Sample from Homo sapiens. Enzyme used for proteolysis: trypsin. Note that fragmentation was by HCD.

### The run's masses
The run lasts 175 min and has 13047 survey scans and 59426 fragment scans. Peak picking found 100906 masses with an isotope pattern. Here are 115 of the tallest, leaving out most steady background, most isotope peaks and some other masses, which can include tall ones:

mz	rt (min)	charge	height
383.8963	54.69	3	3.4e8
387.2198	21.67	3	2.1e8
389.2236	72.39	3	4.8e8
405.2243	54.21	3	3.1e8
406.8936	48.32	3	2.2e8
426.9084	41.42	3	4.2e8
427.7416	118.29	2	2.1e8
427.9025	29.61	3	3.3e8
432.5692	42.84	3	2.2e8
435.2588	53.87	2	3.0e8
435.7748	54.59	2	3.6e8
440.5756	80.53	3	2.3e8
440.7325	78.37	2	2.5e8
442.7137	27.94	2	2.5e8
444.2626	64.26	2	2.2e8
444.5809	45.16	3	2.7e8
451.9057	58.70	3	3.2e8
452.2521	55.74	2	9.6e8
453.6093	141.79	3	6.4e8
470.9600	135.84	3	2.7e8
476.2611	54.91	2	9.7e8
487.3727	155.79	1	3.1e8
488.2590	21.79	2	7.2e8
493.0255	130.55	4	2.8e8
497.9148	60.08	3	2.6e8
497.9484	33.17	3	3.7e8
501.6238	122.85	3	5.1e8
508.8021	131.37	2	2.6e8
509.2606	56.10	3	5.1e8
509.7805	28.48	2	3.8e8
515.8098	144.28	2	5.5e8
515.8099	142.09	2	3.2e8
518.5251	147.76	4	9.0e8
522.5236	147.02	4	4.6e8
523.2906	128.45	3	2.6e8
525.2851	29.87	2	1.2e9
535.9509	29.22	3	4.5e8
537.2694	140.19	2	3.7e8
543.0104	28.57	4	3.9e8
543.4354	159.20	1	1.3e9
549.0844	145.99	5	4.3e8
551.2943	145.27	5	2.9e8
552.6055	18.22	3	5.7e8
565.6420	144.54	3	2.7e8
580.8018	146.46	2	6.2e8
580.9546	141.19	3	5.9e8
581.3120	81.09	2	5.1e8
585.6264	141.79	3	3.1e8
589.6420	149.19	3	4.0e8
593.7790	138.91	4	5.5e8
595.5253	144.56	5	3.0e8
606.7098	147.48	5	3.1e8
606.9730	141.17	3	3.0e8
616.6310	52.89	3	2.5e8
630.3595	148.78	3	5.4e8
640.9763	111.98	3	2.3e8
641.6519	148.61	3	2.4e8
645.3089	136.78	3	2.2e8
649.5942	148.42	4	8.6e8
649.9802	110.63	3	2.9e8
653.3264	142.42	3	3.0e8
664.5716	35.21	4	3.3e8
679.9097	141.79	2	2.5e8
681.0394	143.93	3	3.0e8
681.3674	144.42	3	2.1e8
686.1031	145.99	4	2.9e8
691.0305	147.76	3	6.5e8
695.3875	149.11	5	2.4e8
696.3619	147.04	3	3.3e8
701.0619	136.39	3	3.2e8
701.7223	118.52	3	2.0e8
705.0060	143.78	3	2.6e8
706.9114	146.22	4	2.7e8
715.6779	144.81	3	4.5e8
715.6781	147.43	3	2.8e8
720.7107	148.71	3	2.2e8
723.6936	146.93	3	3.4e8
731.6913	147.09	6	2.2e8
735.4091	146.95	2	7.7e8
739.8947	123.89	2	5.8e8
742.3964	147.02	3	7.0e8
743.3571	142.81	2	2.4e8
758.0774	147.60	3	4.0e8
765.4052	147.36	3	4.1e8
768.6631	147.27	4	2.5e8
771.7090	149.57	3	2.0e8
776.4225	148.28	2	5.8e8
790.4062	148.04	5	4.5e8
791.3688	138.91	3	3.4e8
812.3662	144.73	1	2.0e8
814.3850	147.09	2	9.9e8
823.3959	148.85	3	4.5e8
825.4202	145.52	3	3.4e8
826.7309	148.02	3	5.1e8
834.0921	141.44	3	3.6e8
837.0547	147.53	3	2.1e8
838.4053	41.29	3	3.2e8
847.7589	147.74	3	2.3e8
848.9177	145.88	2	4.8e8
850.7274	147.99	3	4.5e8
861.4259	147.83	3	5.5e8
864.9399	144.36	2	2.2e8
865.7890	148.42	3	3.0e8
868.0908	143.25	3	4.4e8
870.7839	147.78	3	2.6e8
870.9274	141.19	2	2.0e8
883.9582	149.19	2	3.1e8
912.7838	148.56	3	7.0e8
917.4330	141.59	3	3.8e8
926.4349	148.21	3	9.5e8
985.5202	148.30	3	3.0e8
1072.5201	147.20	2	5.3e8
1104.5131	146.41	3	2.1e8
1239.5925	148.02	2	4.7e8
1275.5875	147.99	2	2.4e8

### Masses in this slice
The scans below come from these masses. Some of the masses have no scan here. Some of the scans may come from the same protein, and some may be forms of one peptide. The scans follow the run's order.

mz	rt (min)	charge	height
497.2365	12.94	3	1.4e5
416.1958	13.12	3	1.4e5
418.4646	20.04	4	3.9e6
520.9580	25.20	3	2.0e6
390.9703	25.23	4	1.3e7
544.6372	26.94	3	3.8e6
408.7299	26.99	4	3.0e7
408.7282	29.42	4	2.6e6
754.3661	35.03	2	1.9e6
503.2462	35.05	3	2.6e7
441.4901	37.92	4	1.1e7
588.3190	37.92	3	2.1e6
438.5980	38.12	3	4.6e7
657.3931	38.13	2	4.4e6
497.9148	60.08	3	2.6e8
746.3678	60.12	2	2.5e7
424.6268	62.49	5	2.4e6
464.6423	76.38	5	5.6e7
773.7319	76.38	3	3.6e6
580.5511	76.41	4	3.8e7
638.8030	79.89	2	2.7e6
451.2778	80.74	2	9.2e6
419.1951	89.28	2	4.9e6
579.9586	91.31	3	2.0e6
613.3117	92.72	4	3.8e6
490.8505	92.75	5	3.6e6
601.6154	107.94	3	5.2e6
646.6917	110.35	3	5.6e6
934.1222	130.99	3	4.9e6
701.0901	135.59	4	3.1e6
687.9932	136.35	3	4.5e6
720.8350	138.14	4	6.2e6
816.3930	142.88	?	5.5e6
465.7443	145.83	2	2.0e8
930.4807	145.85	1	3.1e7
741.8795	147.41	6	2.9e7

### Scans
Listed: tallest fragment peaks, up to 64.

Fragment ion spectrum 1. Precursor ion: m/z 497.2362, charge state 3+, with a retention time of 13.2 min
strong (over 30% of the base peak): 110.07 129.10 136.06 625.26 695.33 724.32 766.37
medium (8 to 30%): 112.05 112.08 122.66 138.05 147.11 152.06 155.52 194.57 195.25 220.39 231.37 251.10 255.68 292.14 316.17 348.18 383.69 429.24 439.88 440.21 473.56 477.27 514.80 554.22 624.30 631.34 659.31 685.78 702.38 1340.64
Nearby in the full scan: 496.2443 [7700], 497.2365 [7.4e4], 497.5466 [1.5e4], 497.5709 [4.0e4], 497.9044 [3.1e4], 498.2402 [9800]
Ranking: {"ATHEDAVAAM(+15.99)SKDK": "99%"}
From: Heterogeneous nuclear ribonucleoprotein H (HNRNPH1, P31943)
Fragment annotation: 110.07 [H immonium], 129.10 [y(1)-H2O], 147.11 [y(1)], 292.14 [b(3)-H2O], 316.17 [y(6)-CH4SO^2], 348.18 [y(6)^2], 383.69 [y(7)^2], 439.88 [y(12)^3], 440.21 [y(12)^3 13C], 473.56 [y(13)^3], 477.27 [y(4)], 554.22 [b(5)], 624.30 [y(5)], 625.26 [b(6)], 631.34 [y(6)-CH4SO], 659.31 [y(12)^2], 695.33 [y(6)], 702.38 [y(7)-CH4SO], 724.32 [b(7)], 766.37 [y(7)]

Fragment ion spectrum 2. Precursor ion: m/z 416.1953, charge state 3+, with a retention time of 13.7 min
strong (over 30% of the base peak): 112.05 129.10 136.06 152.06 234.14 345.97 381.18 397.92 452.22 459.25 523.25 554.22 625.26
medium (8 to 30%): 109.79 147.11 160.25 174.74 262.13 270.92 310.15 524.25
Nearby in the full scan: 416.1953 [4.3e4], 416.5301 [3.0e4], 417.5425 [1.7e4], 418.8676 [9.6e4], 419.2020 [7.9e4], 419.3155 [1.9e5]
Compared with scan 1, the neutral mass is about 243.12 Da lighter. Recurring here: that scan's b(5), b(6) and y(1). Moved by the same mass, divided by the ion's charge: that scan's y(4) to 234.14 (y(2) here), y(5) to 381.18 (y(3) here), y(6) to 452.22 (y(4) here), y(7) to 523.25 (y(5) here), y(7)^2 to 262.13 (y(5)^2 here).
Ranking: {"ATHEDAVAAM(+15.99)SK": "99%"}
From: Heterogeneous nuclear ribonucleoprotein H (HNRNPH1, P31943)
Fragment annotation: 129.10 [y(1)-H2O], 147.11 [y(1)], 234.14 [y(2)], 262.13 [y(5)^2], 310.15 [b(3)], 381.18 [y(3)], 452.22 [y(4)], 459.25 [y(5)-CH4SO], 523.25 [y(5)], 554.22 [b(5)], 625.26 [b(6)]

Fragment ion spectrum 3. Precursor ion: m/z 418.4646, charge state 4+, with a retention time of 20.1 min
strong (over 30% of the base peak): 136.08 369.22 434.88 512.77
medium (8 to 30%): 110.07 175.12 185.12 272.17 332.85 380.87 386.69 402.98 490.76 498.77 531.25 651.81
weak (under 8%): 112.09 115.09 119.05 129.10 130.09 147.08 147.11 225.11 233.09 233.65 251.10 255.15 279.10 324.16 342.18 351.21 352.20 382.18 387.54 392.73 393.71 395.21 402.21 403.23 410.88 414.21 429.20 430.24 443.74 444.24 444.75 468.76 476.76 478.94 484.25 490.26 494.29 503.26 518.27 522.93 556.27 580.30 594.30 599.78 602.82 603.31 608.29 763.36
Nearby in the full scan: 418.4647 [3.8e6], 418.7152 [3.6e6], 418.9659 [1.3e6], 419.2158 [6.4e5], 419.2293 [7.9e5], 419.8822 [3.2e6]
Ranking: {"SSRAEVRTHYDPPR": "99%"}
From: Heterogeneous nuclear ribonucleoprotein H (HNRNPH1, P31943) (or a close relative)
Fragment annotation: 110.07 [H immonium], 112.09 [R-NH3 immonium], 136.08 [Y immonium], 147.08 [a(2)], 175.12 [y(1)], 185.12 [y(3)^2], 251.10 [int. YD-CO], 255.15 [y(2)-NH3], 272.17 [y(2)], 279.10 [int. YD], 324.16 [y(5)^2], 342.18 [b(9)^3], 351.21 [y(3)-H2O], 352.20 [y(3)-NH3], 369.22 [y(3)], 380.87 [y(9)^3], 393.71 [b(7)^2], 395.21 [int. RTH], 402.21 [b(4)], 414.21 [precursor-NH3^4], 434.88 [b(11)^3], 444.24 [b(8)^2], 484.25 [y(4)], 494.29 [int. VRTH], 503.26 [a(5)], 512.77 [b(9)^2], 531.25 [b(5)], 594.30 [b(10)^2], 651.81 [b(11)^2]

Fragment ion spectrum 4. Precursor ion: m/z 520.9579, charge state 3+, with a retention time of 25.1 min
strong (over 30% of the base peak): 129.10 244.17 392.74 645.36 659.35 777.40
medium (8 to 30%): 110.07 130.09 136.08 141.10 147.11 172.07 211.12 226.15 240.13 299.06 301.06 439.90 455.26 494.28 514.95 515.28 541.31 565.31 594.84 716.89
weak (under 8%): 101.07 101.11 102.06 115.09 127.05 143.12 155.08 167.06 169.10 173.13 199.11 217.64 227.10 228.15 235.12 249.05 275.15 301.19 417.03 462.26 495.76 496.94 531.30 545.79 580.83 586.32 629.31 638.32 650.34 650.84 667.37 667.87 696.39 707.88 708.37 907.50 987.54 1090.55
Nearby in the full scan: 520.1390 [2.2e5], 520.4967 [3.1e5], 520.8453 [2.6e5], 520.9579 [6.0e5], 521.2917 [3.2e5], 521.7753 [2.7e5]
Ranking: {"ARPHSIDGRVVEPK": "99%"}
From: Heterogeneous nuclear ribonucleoproteins A2/B1 (HNRNPA2B1, P22626)
Fragment annotation: 101.11 [K immonium], 102.06 [E immonium], 110.07 [H immonium], 129.10 [y(1)-H2O], 130.09 [y(1)-NH3], 147.11 [y(1)], 199.11 [int. EP-CO], 211.12 [b(2)-NH3], 226.15 [y(2)-H2O], 227.10 [int. EP], 228.15 [b(2)], 235.12 [int. PH], 244.17 [y(2)], 275.15 [b(5)^2], 392.74 [y(7)^2], 462.26 [b(4)], 495.76 [b(9)^2], 514.95 [precursor-H2O^3], 515.28 [precursor-NH3^3], 541.31 [y(10)-H2O^2], 586.32 [b(11)-NH3^2], 594.84 [b(11)^2], 650.34 [b(12)-H2O^2], 650.84 [b(12)-NH3^2], 659.35 [b(12)^2], 667.37 [y(12)^2], 707.88 [b(13)^2], 708.37 [b(13)^2 13C], 777.40 [b(7)]

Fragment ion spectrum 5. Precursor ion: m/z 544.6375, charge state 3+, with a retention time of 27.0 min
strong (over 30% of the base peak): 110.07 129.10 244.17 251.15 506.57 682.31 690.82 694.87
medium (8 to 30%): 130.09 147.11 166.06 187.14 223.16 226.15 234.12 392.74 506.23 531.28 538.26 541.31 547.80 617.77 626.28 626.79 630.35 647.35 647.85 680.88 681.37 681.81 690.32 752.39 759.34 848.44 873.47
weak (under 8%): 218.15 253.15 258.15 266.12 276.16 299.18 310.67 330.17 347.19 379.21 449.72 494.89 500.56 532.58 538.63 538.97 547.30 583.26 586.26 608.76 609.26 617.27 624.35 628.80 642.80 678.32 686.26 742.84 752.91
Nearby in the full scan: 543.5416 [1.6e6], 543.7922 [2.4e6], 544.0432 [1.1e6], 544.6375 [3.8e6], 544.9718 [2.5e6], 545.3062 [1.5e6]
Against scan 4, the neutral mass is about 71.04 Da heavier. Recurring here: scan 4's y(1), y(2) and y(7)^2. Shifted by that mass, divided by the ion's charge: scan 4's b(2) to 299.18 (b(3) here), b(5)^2 to 310.67 (b(6)^2 here), b(7) to 848.44 (b(8) here), b(9)^2 to 531.28 (b(10)^2 here), b(11)^2 to 630.35 (b(12)^2 here).
Ranking: {"AARPHSIDGRVVEPK": "99%"}
From: Heterogeneous nuclear ribonucleoproteins A2/B1 (HNRNPA2B1, P22626)
Fragment annotation: 110.07 [H immonium], 129.10 [y(1)-H2O], 130.09 [y(1)-NH3], 147.11 [y(1)], 226.15 [y(2)-H2O], 244.17 [y(2)], 258.15 [b(5)-H2O^2], 299.18 [b(3)], 310.67 [b(6)^2], 379.21 [b(4)-NH3], 392.74 [y(7)^2], 531.28 [b(10)^2], 538.63 [precursor-H2O^3], 538.97 [precursor-H2O^3 13C], 541.31 [y(10)-H2O^2], 630.35 [b(12)^2], 694.87 [b(13)^2], 848.44 [b(8)]

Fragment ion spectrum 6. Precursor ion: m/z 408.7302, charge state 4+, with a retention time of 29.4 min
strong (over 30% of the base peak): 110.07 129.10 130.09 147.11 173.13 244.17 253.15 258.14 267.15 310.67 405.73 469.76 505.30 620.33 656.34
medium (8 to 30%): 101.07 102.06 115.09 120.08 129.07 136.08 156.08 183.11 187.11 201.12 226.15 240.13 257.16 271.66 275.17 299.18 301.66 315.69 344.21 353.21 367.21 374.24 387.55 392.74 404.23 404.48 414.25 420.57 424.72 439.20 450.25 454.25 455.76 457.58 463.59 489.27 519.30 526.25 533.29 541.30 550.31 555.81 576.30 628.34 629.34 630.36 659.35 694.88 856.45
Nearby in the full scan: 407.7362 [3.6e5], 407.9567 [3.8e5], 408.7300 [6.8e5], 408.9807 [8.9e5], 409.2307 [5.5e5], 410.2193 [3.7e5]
The same neutral mass as scan 5, at another charge, but 2 min later. The peaks in common include that scan's b(3), b(6)^2, b(13)^2, y(1), y(2) and y(7)^2.
Ranking: {"AARPHSIDGRVVEPK": "99%"}
From: Heterogeneous nuclear ribonucleoproteins A2/B1 (HNRNPA2B1, P22626)
Fragment annotation: 102.06 [E immonium], 110.07 [H immonium], 115.09 [a(2)], 129.10 [y(1)-H2O], 130.09 [y(1)-NH3], 147.11 [y(1)], 173.13 [int. SI-CO], 183.11 [int. SI-H2O], 187.11 [y(3)^2], 201.12 [int. SI], 226.15 [y(2)-H2O], 244.17 [y(2)], 258.14 [b(5)-H2O^2], 267.15 [b(5)^2], 299.18 [b(3)], 301.66 [b(6)-H2O^2], 310.67 [b(6)^2], 367.21 [b(7)^2], 387.55 [b(11)^3], 392.74 [y(7)^2], 404.23 [precursor-H2O^4], 404.48 [precursor-H2O^4 13C], 420.57 [b(12)^3], 424.72 [b(8)^2], 450.25 [y(8)^2], 463.59 [b(13)^3], 505.30 [a(5)], 533.29 [b(5)], 541.30 [y(10)-H2O^2], 550.31 [y(10)^2], 620.33 [b(6)], 694.88 [b(13)^2]

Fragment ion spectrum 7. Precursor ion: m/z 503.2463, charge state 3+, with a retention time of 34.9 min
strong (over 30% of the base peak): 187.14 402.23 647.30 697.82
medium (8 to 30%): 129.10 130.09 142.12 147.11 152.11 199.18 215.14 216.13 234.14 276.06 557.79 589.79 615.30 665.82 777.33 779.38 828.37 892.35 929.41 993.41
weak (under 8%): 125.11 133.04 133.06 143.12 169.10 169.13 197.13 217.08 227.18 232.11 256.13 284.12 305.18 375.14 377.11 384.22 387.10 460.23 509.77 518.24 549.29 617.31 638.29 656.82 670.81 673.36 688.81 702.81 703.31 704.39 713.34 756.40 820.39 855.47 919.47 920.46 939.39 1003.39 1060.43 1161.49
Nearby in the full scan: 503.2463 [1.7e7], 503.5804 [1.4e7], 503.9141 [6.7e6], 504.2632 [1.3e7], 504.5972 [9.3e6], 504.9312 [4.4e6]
Ranking: {"LTDC(+57.02)VVM(+15.99)RDPASK": "99%"}
From: Heterogeneous nuclear ribonucleoproteins A2/B1 (HNRNPA2B1, P22626)
Fragment annotation: 129.10 [y(1)-H2O], 130.09 [y(1)-NH3], 133.04 [C(cam) immonium], 147.11 [y(1)], 169.10 [int. PA], 187.14 [a(2)], 197.13 [b(2)-H2O], 215.14 [b(2)], 216.13 [y(2)-H2O], 217.08 [int. TD], 234.14 [y(2)], 256.13 [int. PAS], 276.06 [int. DC(+57.02)], 284.12 [int. DPA], 305.18 [y(3)], 377.11 [int. TDC(+57.02)], 384.22 [y(4)-H2O], 402.23 [y(4)], 460.23 [y(8)^2], 509.77 [y(9)^2], 557.79 [y(10)-CH4SO^2], 589.79 [y(10)^2], 615.30 [y(11)-CH4SO^2], 638.29 [y(11)-H2O^2], 647.30 [y(11)^2], 665.82 [y(12)-CH4SO^2], 673.36 [y(6)], 688.81 [y(12)-H2O^2], 697.82 [y(12)^2], 756.40 [y(7)-CH4SO], 820.39 [y(7)], 855.47 [y(8)-CH4SO], 919.47 [y(8)]

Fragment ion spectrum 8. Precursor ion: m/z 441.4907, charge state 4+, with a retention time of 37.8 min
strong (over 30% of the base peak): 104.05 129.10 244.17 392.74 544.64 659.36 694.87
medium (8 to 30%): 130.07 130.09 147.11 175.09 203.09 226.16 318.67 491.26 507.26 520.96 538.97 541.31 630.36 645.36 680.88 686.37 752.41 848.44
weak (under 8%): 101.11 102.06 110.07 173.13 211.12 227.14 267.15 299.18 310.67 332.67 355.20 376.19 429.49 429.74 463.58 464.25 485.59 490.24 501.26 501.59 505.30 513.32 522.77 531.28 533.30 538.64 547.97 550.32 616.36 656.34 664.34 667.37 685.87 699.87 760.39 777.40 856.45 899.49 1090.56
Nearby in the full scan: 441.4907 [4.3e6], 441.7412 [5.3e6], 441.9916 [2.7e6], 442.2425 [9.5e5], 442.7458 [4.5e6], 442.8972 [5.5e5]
Compared with scan 6, this peptide measures about 131.04 Da heavier. The peaks in common include that scan's y(1), y(2) and y(7)^2. Shifted by that mass, divided by the ion's charge: that scan's b(5) to 664.34 (b(6) here), b(5)^2 to 332.67 (b(6)^2 here), b(6)^2 to 376.19 (b(7)^2 here), b(8)^2 to 490.24 (b(9)^2 here), b(12)^3 to 464.25 (b(13)^3 here).
Ranking: {"MAARPHSIDGRVVEPK": "99%"}
From: Heterogeneous nuclear ribonucleoproteins A2/B1 (HNRNPA2B1, P22626)
Fragment annotation: 101.11 [K immonium], 102.06 [E immonium], 104.05 [M immonium], 110.07 [H immonium], 129.10 [y(1)-H2O], 130.09 [y(1)-NH3], 147.11 [y(1)], 175.09 [a(2)], 203.09 [b(2)], 226.16 [y(2)-H2O], 227.14 [y(2)-NH3], 244.17 [y(2)], 299.18 [int. AAR], 332.67 [b(6)^2], 355.20 [y(3)-H2O], 376.19 [b(7)^2], 392.74 [y(7)^2], 464.25 [b(13)^3], 490.24 [b(9)^2], 507.26 [b(14)^3], 520.96 [y(14)^3], 541.31 [y(10)-H2O^2], 544.64 [y(15)^3], 664.34 [b(6)], 667.37 [y(12)^2], 760.39 [b(14)^2], 899.49 [y(8)]

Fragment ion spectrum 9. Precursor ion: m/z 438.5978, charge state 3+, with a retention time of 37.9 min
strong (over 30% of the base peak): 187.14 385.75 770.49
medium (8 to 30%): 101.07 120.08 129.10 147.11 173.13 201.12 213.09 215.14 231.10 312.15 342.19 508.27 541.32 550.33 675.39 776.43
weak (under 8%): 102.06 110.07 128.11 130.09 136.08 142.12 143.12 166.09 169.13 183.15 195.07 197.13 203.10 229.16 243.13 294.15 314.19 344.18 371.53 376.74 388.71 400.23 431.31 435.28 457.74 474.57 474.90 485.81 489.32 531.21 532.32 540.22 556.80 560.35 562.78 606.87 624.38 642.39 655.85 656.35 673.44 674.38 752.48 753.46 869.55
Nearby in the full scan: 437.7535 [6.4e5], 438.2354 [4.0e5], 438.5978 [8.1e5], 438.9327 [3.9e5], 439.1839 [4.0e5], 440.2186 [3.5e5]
Ranking: {"TLETVPLERKK": "99%"}
From: Heterogeneous nuclear ribonucleoproteins A2/B1 (HNRNPA2B1, P22626)
Fragment annotation: 102.06 [E immonium], 129.10 [y(1)-H2O], 130.09 [y(1)-NH3], 147.11 [y(1)], 173.13 [int. TV-CO], 187.14 [a(2)], 197.13 [b(2)-H2O], 201.12 [int. TV], 203.10 [int. ET-CO], 213.09 [int. ET-H2O], 215.14 [b(2)], 231.10 [int. ET], 243.13 [int. LE], 344.18 [b(3)], 376.74 [y(6)-H2O^2], 385.75 [y(6)^2], 431.31 [y(3)], 435.28 [y(7)^2], 485.81 [y(8)^2], 541.32 [y(9)-H2O^2], 550.33 [y(9)^2], 560.35 [y(4)], 606.87 [y(10)^2], 624.38 [int. PLERK], 673.44 [y(5)], 752.48 [y(6)-H2O], 753.46 [y(6)-NH3], 770.49 [y(6)], 869.55 [y(7)]

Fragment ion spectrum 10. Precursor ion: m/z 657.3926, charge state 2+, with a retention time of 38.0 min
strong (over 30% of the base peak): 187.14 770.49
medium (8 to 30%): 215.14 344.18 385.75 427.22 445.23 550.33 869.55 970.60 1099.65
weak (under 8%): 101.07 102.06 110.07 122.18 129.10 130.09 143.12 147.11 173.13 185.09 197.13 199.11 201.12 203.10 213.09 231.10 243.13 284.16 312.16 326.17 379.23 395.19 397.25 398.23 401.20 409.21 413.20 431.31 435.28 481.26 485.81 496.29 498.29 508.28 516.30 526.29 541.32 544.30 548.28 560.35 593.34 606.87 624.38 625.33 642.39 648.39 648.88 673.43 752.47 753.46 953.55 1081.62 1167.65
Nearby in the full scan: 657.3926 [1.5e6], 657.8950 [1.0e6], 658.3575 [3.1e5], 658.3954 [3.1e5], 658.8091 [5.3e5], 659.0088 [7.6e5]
Same neutral mass as scan 9, in a different charge state and at about the same time. Shared peaks include scan 9's y(5), y(6), y(6)^2, y(7), y(7)^2, y(8)^2, y(9)^2 and y(10)^2.
Ranking: {"TLETVPLERKK": "99%"}
From: Heterogeneous nuclear ribonucleoproteins A2/B1 (HNRNPA2B1, P22626)
Fragment annotation: 102.06 [E immonium], 129.10 [y(1)-H2O], 130.09 [y(1)-NH3], 147.11 [y(1)], 173.13 [int. TV-CO], 187.14 [a(2)], 197.13 [b(2)-H2O], 201.12 [int. TV], 203.10 [int. ET-CO], 213.09 [int. ET-H2O], 215.14 [b(2)], 231.10 [int. ET], 243.13 [int. LE], 326.17 [b(3)-H2O], 344.18 [b(3)], 385.75 [y(6)^2], 427.22 [b(4)-H2O], 431.31 [y(3)], 435.28 [y(7)^2], 445.23 [b(4)], 485.81 [y(8)^2], 496.29 [int. PLER], 516.30 [a(5)], 526.29 [b(5)-H2O], 541.32 [y(9)-H2O^2], 544.30 [b(5)], 550.33 [y(9)^2], 560.35 [y(4)], 606.87 [y(10)^2], 624.38 [int. PLERK], 648.39 [precursor-H2O^2], 648.88 [precursor-NH3^2], 673.43 [y(5)], 752.47 [y(6)-H2O], 753.46 [y(6)-NH3], 770.49 [y(6)], 869.55 [y(7)], 970.60 [y(8)], 1099.65 [y(9)]

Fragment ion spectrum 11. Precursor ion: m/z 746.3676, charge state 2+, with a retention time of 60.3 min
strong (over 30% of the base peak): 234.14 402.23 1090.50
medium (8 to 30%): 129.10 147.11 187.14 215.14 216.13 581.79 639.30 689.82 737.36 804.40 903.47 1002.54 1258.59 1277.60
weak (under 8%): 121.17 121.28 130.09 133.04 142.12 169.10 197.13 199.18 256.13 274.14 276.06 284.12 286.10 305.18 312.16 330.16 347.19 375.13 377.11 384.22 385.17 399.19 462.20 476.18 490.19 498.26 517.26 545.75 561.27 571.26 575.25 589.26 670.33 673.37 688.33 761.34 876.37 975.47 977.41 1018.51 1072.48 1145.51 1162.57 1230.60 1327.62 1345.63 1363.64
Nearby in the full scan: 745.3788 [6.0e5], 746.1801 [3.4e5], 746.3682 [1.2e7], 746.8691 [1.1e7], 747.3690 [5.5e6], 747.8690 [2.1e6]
Against scan 7, this peptide measures about 16.00 Da lighter. Recurring here: scan 7's b(2), y(1), y(2), y(3), y(4) and y(6). Moved by the same mass, divided by the ion's charge: that scan's y(7) to 804.40, y(8) to 903.47, y(10)^2 to 581.79, y(11)^2 to 639.30, y(12)^2 to 689.82.
Ranking: {"LTDC(+57.02)VVMRDPASK": "99%"}
From: Heterogeneous nuclear ribonucleoproteins A2/B1 (HNRNPA2B1, P22626)
Fragment annotation: 129.10 [y(1)-H2O], 130.09 [y(1)-NH3], 133.04 [C(cam) immonium], 147.11 [y(1)], 169.10 [int. PA], 187.14 [a(2)], 197.13 [b(2)-H2O], 215.14 [b(2)], 216.13 [y(2)-H2O], 234.14 [y(2)], 256.13 [int. PAS], 276.06 [int. DC(+57.02)], 284.12 [int. DPA], 305.18 [y(3)], 312.16 [b(3)-H2O], 330.16 [b(3)], 375.13 [int. DC(+57.02)V], 377.11 [int. TDC(+57.02)], 384.22 [y(4)-H2O], 402.23 [y(4)], 462.20 [a(4)], 476.18 [int. TDC(+57.02)V], 490.19 [b(4)], 517.26 [y(5)], 545.75 [b(9)^2], 561.27 [a(5)], 571.26 [b(5)-H2O], 581.79 [y(10)^2], 589.26 [b(5)], 639.30 [y(11)^2], 673.37 [y(6)], 688.33 [b(6)], 689.82 [y(12)^2], 737.36 [precursor-H2O^2], 804.40 [y(7)], 903.47 [y(8)], 975.47 [b(8)], 1002.54 [y(9)], 1090.50 [b(9)], 1162.57 [y(10)], 1230.60 [a(11)], 1258.59 [b(11)], 1277.60 [y(11)], 1327.62 [b(12)-H2O], 1345.63 [b(12)]

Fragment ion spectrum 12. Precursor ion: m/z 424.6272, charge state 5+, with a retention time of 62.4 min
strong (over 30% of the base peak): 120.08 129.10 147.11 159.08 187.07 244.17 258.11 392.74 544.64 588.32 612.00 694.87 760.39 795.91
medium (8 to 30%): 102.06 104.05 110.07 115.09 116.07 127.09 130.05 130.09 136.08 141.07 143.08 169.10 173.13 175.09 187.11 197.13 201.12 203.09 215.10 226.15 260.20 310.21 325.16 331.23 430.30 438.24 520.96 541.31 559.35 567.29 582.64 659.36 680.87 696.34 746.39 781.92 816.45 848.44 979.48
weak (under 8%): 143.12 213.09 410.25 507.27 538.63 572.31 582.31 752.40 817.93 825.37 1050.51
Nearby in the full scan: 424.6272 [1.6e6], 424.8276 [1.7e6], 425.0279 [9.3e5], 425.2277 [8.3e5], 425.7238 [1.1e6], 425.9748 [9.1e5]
Against scan 8, the neutral mass is about 356.17 Da heavier. Shared peaks include that scan's y(1), y(2), y(7)^2, y(14)^3 and y(15)^3.
Ranking: {"VDAAMAARPHSIDGRVVEPK": "90%"}
From: Heterogeneous nuclear ribonucleoproteins A2/B1 (HNRNPA2B1, P22626)
Fragment annotation: 102.06 [E immonium], 104.05 [M immonium], 110.07 [H immonium], 129.10 [y(1)-H2O], 130.09 [y(1)-NH3], 147.11 [y(1)], 187.11 [y(3)^2], 215.10 [b(2)], 226.15 [y(2)-H2O], 244.17 [y(2)], 258.11 [int. DAA], 392.74 [y(7)^2], 520.96 [y(14)^3], 541.31 [y(10)-H2O^2], 544.64 [y(15)^3], 588.32 [y(16)^3], 612.00 [y(17)^3], 816.45 [y(15)^2]

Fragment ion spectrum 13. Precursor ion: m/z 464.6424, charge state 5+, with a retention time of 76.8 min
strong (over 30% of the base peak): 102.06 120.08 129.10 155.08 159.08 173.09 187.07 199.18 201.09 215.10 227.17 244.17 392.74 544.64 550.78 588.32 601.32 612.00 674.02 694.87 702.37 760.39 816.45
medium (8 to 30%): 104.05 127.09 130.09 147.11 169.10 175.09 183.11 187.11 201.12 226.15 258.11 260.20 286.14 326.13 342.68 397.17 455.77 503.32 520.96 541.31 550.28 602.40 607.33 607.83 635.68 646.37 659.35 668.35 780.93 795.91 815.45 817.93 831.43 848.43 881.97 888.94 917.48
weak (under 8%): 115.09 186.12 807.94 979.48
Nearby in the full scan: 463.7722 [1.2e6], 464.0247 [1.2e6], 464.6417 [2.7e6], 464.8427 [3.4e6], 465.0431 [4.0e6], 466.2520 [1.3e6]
Compared with scan 12, this peptide measures about 200.08 Da heavier. Shared peaks include scan 12's y(2), y(3)^2, y(7)^2, y(14)^3, y(15)^2, y(15)^3, y(16)^3 and y(17)^3.
Ranking: {"AEVDAAMAARPHSIDGRVVEPK": "99%"}
From: Heterogeneous nuclear ribonucleoproteins A2/B1 (HNRNPA2B1, P22626)
Fragment annotation: 102.06 [E immonium], 104.05 [M immonium], 129.10 [y(1)-H2O], 130.09 [y(1)-NH3], 147.11 [y(1)], 159.08 [int. DA-CO], 173.09 [a(2)], 183.11 [int. SI-H2O], 187.07 [int. DA], 187.11 [y(3)^2], 201.09 [b(2)], 201.12 [int. SI], 215.10 [int. VD], 226.15 [y(2)-H2O], 244.17 [y(2)], 258.11 [int. DAA], 286.14 [int. VDA], 392.74 [y(7)^2], 397.17 [b(4)-H2O], 520.96 [y(14)^3], 544.64 [y(15)^3], 588.32 [y(16)^3], 612.00 [y(17)^3], 635.68 [y(18)^3], 674.02 [y(19)^3], 780.93 [y(14)^2], 807.94 [y(15)-NH3^2], 816.45 [y(15)^2], 881.97 [y(16)^2], 917.48 [y(17)^2]

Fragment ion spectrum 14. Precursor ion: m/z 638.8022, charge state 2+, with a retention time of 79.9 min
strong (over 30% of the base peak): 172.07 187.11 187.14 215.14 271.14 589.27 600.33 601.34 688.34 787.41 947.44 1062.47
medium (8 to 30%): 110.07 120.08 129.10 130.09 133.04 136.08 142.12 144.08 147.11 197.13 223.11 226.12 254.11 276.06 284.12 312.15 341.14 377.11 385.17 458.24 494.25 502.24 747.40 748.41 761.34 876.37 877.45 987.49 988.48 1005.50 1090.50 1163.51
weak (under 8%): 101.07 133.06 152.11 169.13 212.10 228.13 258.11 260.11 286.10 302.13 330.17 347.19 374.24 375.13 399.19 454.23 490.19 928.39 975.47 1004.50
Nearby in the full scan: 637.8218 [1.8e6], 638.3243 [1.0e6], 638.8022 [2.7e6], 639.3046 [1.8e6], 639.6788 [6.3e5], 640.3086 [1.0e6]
Relative to scan 11, this peptide measures about 215.13 Da lighter. Shared peaks include scan 11's b(2), b(3), b(4), b(8) and b(9). Moved by the same mass: scan 11's y(4) to 187.11 (y(2) here), y(5) to 302.13 (y(3) here), y(6) to 458.24 (y(4) here), y(9) to 787.41 (y(7) here), y(10) to 947.44 (y(8) here).
Ranking: {"LTDC(+57.02)VVMRDPA": "99%"}
From: Heterogeneous nuclear ribonucleoproteins A2/B1 (HNRNPA2B1, P22626)
Fragment annotation: 133.04 [C(cam) immonium], 187.11 [y(2)], 187.14 [a(2)], 197.13 [b(2)-H2O], 215.14 [b(2)], 260.11 [int. C(+57.02)V], 276.06 [int. DC(+57.02)], 284.12 [y(3)-H2O], 302.13 [y(3)], 312.15 [b(3)-H2O], 330.17 [b(3)], 375.13 [int. DC(+57.02)V], 377.11 [int. TDC(+57.02)], 458.24 [y(4)], 490.19 [b(4)], 502.24 [int. VMRD], 787.41 [y(7)], 947.44 [y(8)], 975.47 [b(8)], 1062.47 [y(9)], 1090.50 [b(9)], 1163.51 [y(10)]

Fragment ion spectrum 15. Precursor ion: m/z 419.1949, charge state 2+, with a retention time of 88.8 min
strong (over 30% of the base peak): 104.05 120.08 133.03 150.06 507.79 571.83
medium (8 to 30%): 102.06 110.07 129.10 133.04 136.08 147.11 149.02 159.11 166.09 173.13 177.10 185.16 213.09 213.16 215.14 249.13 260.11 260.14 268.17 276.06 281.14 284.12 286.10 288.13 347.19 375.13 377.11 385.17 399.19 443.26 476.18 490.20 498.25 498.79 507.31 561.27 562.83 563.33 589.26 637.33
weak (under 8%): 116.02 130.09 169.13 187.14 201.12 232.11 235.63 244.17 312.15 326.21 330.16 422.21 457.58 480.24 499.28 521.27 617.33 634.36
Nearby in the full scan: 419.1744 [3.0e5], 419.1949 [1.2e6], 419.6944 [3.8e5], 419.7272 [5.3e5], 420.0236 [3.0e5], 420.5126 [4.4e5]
Relative to scan 14, this peptide measures about 439.21 Da lighter. Recurring here: that scan's b(2), b(3) and b(4).
Ranking: {"LTDC(+57.02)VVM": "95%"}
From: Heterogeneous nuclear ribonucleoproteins A2/B1 (HNRNPA2B1, P22626) (or a close relative)
Fragment annotation: 104.05 [M immonium], 133.04 [C(cam) immonium], 150.06 [y(1)], 187.14 [a(2)], 215.14 [b(2)], 249.13 [y(2)], 312.15 [b(3)-H2O], 330.16 [b(3)], 375.13 [int. DC(+57.02)V], 377.11 [int. TDC(+57.02)], 476.18 [int. TDC(+57.02)V], 490.20 [b(4)], 561.27 [a(5)], 589.26 [b(5)]

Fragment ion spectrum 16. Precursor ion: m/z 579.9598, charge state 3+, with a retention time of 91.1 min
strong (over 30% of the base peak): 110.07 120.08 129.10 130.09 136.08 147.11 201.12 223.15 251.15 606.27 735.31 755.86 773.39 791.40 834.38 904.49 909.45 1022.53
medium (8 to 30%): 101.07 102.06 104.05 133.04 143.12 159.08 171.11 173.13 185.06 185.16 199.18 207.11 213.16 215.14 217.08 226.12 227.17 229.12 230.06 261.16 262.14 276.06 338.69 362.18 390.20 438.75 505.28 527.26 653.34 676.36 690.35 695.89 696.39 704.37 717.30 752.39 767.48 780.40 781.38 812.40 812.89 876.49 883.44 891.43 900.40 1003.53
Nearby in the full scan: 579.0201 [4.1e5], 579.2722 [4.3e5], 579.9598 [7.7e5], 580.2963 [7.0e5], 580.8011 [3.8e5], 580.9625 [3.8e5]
Ranking: {"AYERALSIVESEQDK": "99%"}
From: Superkiller complex protein 3 (SKIC3, Q6PGP7)
Fragment annotation: 101.07 [Q immonium], 102.06 [E immonium], 129.10 [y(1)-H2O], 130.09 [y(1)-NH3], 136.08 [Y immonium], 147.11 [y(1)], 207.11 [a(2)], 262.14 [y(2)], 390.20 [y(3)], 606.27 [y(5)], 704.37 [b(6)], 717.30 [y(6)-H2O], 735.31 [y(6)], 752.39 [y(13)^2], 773.39 [b(7)-H2O], 791.40 [b(7)], 834.38 [y(7)], 876.49 [a(8)], 904.49 [b(8)]

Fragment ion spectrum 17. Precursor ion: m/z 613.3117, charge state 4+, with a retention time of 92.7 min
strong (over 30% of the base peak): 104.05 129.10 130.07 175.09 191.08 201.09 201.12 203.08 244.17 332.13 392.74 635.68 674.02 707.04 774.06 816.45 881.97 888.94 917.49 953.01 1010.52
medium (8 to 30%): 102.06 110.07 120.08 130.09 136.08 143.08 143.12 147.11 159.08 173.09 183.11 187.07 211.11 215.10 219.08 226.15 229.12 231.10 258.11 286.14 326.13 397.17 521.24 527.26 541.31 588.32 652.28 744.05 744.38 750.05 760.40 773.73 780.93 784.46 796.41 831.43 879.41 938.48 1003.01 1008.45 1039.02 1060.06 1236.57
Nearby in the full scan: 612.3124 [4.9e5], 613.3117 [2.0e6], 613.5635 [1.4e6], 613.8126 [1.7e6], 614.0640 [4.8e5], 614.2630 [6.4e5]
Compared with scan 13, the neutral mass is about 131.04 Da heavier. Shared peaks include that scan's y(7)^2, y(14)^2, y(15)^2, y(16)^2, y(16)^3, y(17)^2, y(18)^3 and y(19)^3. Shifted by that mass: that scan's b(2) to 332.13 (b(3) here).
Ranking: {"MAEVDAAMAARPHSIDGRVVEPK": "99%"}
From: Heterogeneous nuclear ribonucleoproteins A2/B1 (HNRNPA2B1, P22626)
Fragment annotation: 102.06 [E immonium], 104.05 [M immonium], 110.07 [H immonium], 129.10 [y(1)-H2O], 130.09 [y(1)-NH3], 143.08 [int. AA], 147.11 [y(1)], 159.08 [int. DA-CO], 173.09 [int. AE-CO], 175.09 [a(2)], 183.11 [int. SI-H2O], 187.07 [int. DA], 201.09 [int. AE], 201.12 [int. SI], 203.08 [b(2)], 211.11 [int. EV-H2O], 215.10 [int. VD], 226.15 [y(2)-H2O], 229.12 [int. EV], 244.17 [y(2)], 258.11 [int. DAA], 286.14 [int. VDA], 332.13 [b(3)], 392.74 [y(7)^2], 588.32 [y(16)^3], 635.68 [y(18)^3], 674.02 [y(19)^3], 707.04 [y(20)^3], 750.05 [y(21)^3], 773.73 [y(22)^3], 774.06 [y(22)^3 13C], 780.93 [y(14)^2], 784.46 [y(7)], 816.45 [y(15)^2], 881.97 [y(16)^2], 917.49 [y(17)^2], 953.01 [y(18)^2], 1010.52 [y(19)^2], 1060.06 [y(20)^2]

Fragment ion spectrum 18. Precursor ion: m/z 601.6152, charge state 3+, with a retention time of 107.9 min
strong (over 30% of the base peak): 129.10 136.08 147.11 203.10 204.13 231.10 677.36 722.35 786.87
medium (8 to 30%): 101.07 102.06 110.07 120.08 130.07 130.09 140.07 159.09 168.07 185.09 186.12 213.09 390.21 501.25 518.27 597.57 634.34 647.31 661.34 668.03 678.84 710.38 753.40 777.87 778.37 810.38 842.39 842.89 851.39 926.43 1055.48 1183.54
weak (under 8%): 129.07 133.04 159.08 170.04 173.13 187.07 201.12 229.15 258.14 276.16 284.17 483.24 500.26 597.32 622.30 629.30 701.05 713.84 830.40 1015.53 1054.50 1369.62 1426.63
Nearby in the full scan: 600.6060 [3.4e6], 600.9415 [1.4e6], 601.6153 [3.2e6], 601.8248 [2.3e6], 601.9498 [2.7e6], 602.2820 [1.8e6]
Ranking: {"TEESLRNYYEQWGK": "99%"}
From: Heterogeneous nuclear ribonucleoproteins A2/B1 (HNRNPA2B1, P22626)
Fragment annotation: 101.07 [Q immonium], 102.06 [E immonium], 129.10 [y(1)-H2O], 130.09 [y(1)-NH3], 136.08 [Y immonium], 147.11 [y(1)], 159.09 [W immonium], 173.13 [int. SL-CO], 186.12 [y(2)-H2O], 201.12 [int. SL], 203.10 [a(2)], 204.13 [y(2)], 213.09 [b(2)-H2O], 231.10 [b(2)], 390.21 [y(3)], 500.26 [y(4)-H2O], 501.25 [y(4)-NH3], 518.27 [y(4)], 622.30 [y(9)^2], 629.30 [y(5)-H2O], 647.31 [y(5)], 678.84 [y(10)^2], 713.84 [y(11)-NH3^2], 722.35 [y(11)^2], 777.87 [y(12)-H2O^2], 778.37 [y(12)-NH3^2], 786.87 [y(12)^2], 810.38 [y(6)], 830.40 [b(7)], 842.39 [y(13)-H2O^2], 842.89 [y(13)-NH3^2], 851.39 [y(13)^2]

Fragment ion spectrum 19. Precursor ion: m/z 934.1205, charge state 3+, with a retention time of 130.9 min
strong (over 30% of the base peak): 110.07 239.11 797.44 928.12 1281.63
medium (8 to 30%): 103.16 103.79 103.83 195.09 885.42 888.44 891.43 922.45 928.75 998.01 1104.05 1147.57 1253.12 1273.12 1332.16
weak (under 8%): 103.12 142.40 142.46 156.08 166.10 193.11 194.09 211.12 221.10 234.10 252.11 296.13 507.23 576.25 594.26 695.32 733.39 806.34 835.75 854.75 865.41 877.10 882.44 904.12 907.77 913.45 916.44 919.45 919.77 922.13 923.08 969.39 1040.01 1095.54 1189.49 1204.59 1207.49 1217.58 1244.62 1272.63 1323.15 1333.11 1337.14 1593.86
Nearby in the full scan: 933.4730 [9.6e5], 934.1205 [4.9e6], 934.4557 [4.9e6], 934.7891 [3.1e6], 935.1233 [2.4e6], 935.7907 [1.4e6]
Ranking: {"HTGPNSPDTANDGFVRLRGLPFGC(+57.02)SK": "90%"}
From: Heterogeneous nuclear ribonucleoprotein H (HNRNPH1, P31943) (or a close relative)
Fragment annotation: 110.07 [H immonium], 211.12 [a(2)], 221.10 [b(2)-H2O], 239.11 [b(2)], 296.13 [b(3)], 507.23 [b(5)], 576.25 [b(6)-H2O], 594.26 [b(6)], 695.32 [y(6)], 797.44 [y(14)^2], 806.34 [b(8)], 835.75 [y(23)^3], 854.75 [y(24)^3], 888.44 [y(25)^3], 928.12 [precursor-H2O^3], 998.01 [y(18)^2], 1095.54 [y(20)-NH3^2], 1104.05 [y(20)^2], 1147.57 [y(21)^2], 1189.49 [b(12)-H2O], 1204.59 [y(22)^2], 1207.49 [b(12)], 1253.12 [y(23)^2], 1272.63 [y(24)-H2O^2], 1273.12 [y(24)-NH3^2], 1281.63 [y(24)^2], 1323.15 [y(25)-H2O^2], 1332.16 [y(25)^2], 1593.86 [y(14)]

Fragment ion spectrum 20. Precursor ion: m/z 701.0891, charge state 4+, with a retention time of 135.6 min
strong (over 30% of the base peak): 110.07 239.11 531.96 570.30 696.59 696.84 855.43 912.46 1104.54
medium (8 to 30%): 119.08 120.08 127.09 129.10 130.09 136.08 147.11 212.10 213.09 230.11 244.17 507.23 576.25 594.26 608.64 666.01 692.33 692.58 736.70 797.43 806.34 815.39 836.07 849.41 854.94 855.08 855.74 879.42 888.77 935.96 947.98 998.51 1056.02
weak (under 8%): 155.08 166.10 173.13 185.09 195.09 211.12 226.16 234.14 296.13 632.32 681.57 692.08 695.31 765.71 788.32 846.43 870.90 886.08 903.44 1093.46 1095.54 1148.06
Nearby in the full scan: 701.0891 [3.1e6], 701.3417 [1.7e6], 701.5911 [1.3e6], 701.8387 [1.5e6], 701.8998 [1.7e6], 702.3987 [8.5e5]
Compared with scan 19, the neutral mass is about 0.99 Da heavier. Shared peaks include scan 19's b(2), b(5), b(6), b(8) and y(14)^2. Moved by the same mass, divided by the ion's charge: that scan's y(18)^2 to 998.51, y(20)^2 to 1104.54, y(21)^2 to 1148.06, y(23)^3 to 836.07, y(24)^3 to 855.08.
Ranking: {"HTGPNSPDTAN(+0.98)DGFVRLRGLPFGC(+57.02)SK": "98%"}
From: Heterogeneous nuclear ribonucleoprotein H (HNRNPH1, P31943) (or a close relative)
Fragment annotation: 110.07 [H immonium], 120.08 [F immonium], 127.09 [int. GP-CO], 129.10 [y(1)-H2O], 130.09 [y(1)-NH3], 147.11 [y(1)], 155.08 [int. GP], 185.09 [int. SP], 211.12 [a(2)], 212.10 [int. PN], 213.09 [int. PD], 234.14 [y(2)], 239.11 [b(2)], 507.23 [b(5)], 531.96 [y(14)^3], 570.30 [y(15)^3], 576.25 [b(6)-H2O], 594.26 [b(6)], 608.64 [y(16)^3], 632.32 [y(17)^3], 666.01 [y(18)^3], 696.59 [precursor-H2O^4], 696.84 [precursor-NH3^4], 736.70 [y(20)^3], 765.71 [y(21)^3], 797.43 [y(14)^2], 806.34 [b(8)], 836.07 [y(23)^3], 846.43 [y(15)-NH3^2], 855.08 [y(24)^3], 888.77 [y(25)^3], 912.46 [y(16)^2], 947.98 [y(17)^2], 998.51 [y(18)^2], 1056.02 [y(19)^2], 1093.46 [b(11)], 1095.54 [y(20)-H2O^2], 1104.54 [y(20)^2], 1148.06 [y(21)^2]

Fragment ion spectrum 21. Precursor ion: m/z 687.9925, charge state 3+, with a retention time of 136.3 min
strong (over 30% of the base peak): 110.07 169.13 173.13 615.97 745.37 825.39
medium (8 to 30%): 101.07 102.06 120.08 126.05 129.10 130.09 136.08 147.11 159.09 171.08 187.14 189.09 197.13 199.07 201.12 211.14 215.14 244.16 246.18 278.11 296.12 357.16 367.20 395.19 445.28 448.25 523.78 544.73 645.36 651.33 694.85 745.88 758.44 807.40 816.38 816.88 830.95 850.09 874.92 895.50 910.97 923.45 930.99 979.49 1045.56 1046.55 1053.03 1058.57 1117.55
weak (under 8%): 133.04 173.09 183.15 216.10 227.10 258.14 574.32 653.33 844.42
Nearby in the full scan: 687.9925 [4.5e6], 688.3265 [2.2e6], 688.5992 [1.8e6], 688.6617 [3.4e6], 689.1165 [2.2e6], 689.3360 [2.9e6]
Ranking: {"ESPVC(+57.02)TSGWYHLAEAQVK": "99%"}
From: Superkiller complex protein 3 (SKIC3, Q6PGP7)
Fragment annotation: 101.07 [Q immonium], 102.06 [a(1)], 110.07 [H immonium], 129.10 [y(1)-H2O], 130.09 [y(1)-NH3], 133.04 [C(cam) immonium], 136.08 [Y immonium], 147.11 [y(1)], 159.09 [W immonium], 169.13 [int. PV-CO], 189.09 [a(2)], 197.13 [int. PV], 199.07 [b(2)-H2O], 246.18 [y(2)], 296.12 [b(3)-H2O], 357.16 [int. PVC(+57.02)], 395.19 [b(4)-H2O], 445.28 [y(4)], 448.25 [y(8)^2], 574.32 [y(5)], 615.97 [y(16)^3], 645.36 [y(6)], 651.33 [y(11)^2], 694.85 [y(12)^2], 745.37 [y(13)^2], 758.44 [y(7)], 816.38 [y(14)-H2O^2], 816.88 [y(14)-NH3^2], 825.39 [y(14)^2], 874.92 [y(15)^2], 895.50 [y(8)], 923.45 [y(16)^2], 1058.57 [y(9)]

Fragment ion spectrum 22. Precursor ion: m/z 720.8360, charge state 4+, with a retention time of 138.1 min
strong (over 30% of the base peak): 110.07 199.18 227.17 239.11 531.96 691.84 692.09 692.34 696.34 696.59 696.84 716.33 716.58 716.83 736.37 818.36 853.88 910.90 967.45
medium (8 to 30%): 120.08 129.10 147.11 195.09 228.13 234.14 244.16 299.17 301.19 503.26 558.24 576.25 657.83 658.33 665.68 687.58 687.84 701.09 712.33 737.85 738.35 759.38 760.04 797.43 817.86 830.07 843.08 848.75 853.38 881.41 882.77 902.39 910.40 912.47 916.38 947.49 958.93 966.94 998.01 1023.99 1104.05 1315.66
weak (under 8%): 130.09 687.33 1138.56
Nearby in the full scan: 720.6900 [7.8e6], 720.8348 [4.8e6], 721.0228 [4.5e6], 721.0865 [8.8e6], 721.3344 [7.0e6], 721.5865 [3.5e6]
Against scan 19, the neutral mass is about 79.98 Da heavier. Recurring here: that scan's b(2), y(14)^2, y(18)^2 and y(20)^2. Shifted by that mass, divided by the ion's charge: scan 19's y(24)^3 to 881.41.
Ranking: {"HTGPNS(+79.97)PDTANDGFVRLRGLPFGC(+57.02)SK": "80%"}
From: Heterogeneous nuclear ribonucleoprotein H (HNRNPH1, P31943) (or a close relative), if the peptide is right
Fragment annotation: 110.07 [H immonium], 120.08 [F immonium], 129.10 [y(1)-H2O], 130.09 [y(1)-NH3], 147.11 [y(1)], 234.14 [y(2)], 239.11 [b(2)], 531.96 [y(14)^3], 576.25 [b(6)-H3PO4], 665.68 [y(18)^3], 696.34 [precursor-H3PO4^4], 696.59 [precursor-H3PO4^4 13C], 696.84 [precursor-H3PO4^4 13C2], 716.33 [precursor-H2O^4], 716.58 [precursor-NH3^4], 716.83 [precursor-NH3^4 13C], 736.37 [y(20)^3], 797.43 [y(14)^2], 881.41 [y(24)^3], 947.49 [y(17)^2], 998.01 [y(18)^2], 1104.05 [y(20)^2], 1138.56 [y(21)-H3PO4^2]

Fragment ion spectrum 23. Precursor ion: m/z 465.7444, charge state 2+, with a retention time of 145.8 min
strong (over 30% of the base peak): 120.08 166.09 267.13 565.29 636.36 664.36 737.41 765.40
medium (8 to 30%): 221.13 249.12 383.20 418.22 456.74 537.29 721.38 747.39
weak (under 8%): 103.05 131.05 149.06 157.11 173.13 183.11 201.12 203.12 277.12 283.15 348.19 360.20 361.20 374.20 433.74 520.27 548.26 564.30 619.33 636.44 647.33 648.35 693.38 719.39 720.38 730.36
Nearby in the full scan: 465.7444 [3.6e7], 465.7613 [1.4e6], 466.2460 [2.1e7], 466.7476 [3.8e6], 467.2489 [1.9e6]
Ranking: {"RGFGFVTF": "98%"}
From: Heterogeneous nuclear ribonucleoproteins A2/B1 (HNRNPA2B1, P22626) (or a close relative)
Fragment annotation: 120.08 [F immonium], 166.09 [y(1)], 173.13 [int. VT-CO], 183.11 [int. VT-H2O], 201.12 [int. VT], 249.12 [y(2)-H2O], 267.13 [y(2)], 283.15 [b(5)^2], 348.19 [y(3)-H2O], 361.20 [b(3)], 374.20 [b(7)-H2O^2], 383.20 [b(7)^2], 418.22 [b(4)], 456.74 [precursor-H2O^2], 537.29 [a(5)], 548.26 [b(5)-NH3], 565.29 [b(5)], 636.36 [a(6)], 647.33 [b(6)-NH3], 664.36 [b(6)], 737.41 [a(7)], 747.39 [b(7)-H2O], 765.40 [b(7)]

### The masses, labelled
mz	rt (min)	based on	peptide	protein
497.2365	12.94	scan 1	ATHEDAVAAM(+15.99)SKDK	HNRNPH1
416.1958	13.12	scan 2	ATHEDAVAAM(+15.99)SK	HNRNPH1
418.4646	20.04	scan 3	SSRAEVRTHYDPPR	HNRNPH1 (or a close relative)
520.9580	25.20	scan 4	ARPHSIDGRVVEPK	HNRNPA2B1
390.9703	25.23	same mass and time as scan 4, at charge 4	ARPHSIDGRVVEPK	HNRNPA2B1
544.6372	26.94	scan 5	AARPHSIDGRVVEPK	HNRNPA2B1
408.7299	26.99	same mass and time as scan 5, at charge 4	AARPHSIDGRVVEPK	HNRNPA2B1
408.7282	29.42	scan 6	AARPHSIDGRVVEPK	HNRNPA2B1
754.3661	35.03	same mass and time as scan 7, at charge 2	LTDC(+57.02)VVM(+15.99)RDPASK	HNRNPA2B1
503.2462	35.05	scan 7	LTDC(+57.02)VVM(+15.99)RDPASK	HNRNPA2B1
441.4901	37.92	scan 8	MAARPHSIDGRVVEPK	HNRNPA2B1
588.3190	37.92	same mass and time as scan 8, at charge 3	MAARPHSIDGRVVEPK	HNRNPA2B1
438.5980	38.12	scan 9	TLETVPLERKK	HNRNPA2B1
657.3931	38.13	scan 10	TLETVPLERKK	HNRNPA2B1
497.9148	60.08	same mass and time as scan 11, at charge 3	LTDC(+57.02)VVMRDPASK	HNRNPA2B1
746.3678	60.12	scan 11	LTDC(+57.02)VVMRDPASK	HNRNPA2B1
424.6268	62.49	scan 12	VDAAMAARPHSIDGRVVEPK	HNRNPA2B1
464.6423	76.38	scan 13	AEVDAAMAARPHSIDGRVVEPK	HNRNPA2B1
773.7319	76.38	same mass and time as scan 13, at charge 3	AEVDAAMAARPHSIDGRVVEPK	HNRNPA2B1
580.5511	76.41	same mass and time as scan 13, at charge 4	AEVDAAMAARPHSIDGRVVEPK	HNRNPA2B1
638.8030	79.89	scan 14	LTDC(+57.02)VVMRDPA	HNRNPA2B1
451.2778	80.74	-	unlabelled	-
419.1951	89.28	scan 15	LTDC(+57.02)VVM	HNRNPA2B1 (or a close relative)
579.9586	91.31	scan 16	AYERALSIVESEQDK	SKIC3
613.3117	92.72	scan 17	MAEVDAAMAARPHSIDGRVVEPK	HNRNPA2B1
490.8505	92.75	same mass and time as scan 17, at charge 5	MAEVDAAMAARPHSIDGRVVEPK	HNRNPA2B1
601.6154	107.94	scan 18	TEESLRNYYEQWGK	HNRNPA2B1
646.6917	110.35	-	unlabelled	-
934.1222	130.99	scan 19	HTGPNSPDTANDGFVRLRGLPFGC(+57.02)SK	HNRNPH1 (or a close relative)
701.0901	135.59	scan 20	HTGPNSPDTAN(+0.98)DGFVRLRGLPFGC(+57.02)SK	HNRNPH1 (or a close relative)
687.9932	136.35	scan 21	ESPVC(+57.02)TSGWYHLAEAQVK	SKIC3
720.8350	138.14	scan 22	HTGPNS(+79.97)PDTANDGFVRLRGLPFGC(+57.02)SK (uncertain)	HNRNPH1 (or a close relative), if the peptide is right
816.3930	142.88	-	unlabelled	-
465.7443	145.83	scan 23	RGFGFVTF	HNRNPA2B1 (or a close relative)
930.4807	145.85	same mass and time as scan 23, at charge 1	RGFGFVTF	HNRNPA2B1 (or a close relative)
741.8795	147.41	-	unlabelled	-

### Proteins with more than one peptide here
- Scans 1, 2, 3, 19 and 20: 4 peptides of Heterogeneous nuclear ribonucleoprotein H (HNRNPH1, P31943). These scans cover residues 99-124, 186-199 and 336-349 of its 449 residues. 2 of the peptides could also come from a close relative. Scan 22 may belong here too.
- Scans 4, 5, 6, 7, 8, 9, 10, 11, 12, 13, 14, 15, 17, 18 and 23: 12 peptides of Heterogeneous nuclear ribonucleoproteins A2/B1 (HNRNPA2B1, P22626). These scans cover residues 4-14, 33-59, 62-69 and 72-94 of its 353 residues. 2 of the peptides could also come from a close relative.
- Scans 16 and 21: 2 peptides of Superkiller complex protein 3 (SKIC3, Q6PGP7). These scans cover residues 301-318 and 1073-1087 of its 1564 residues.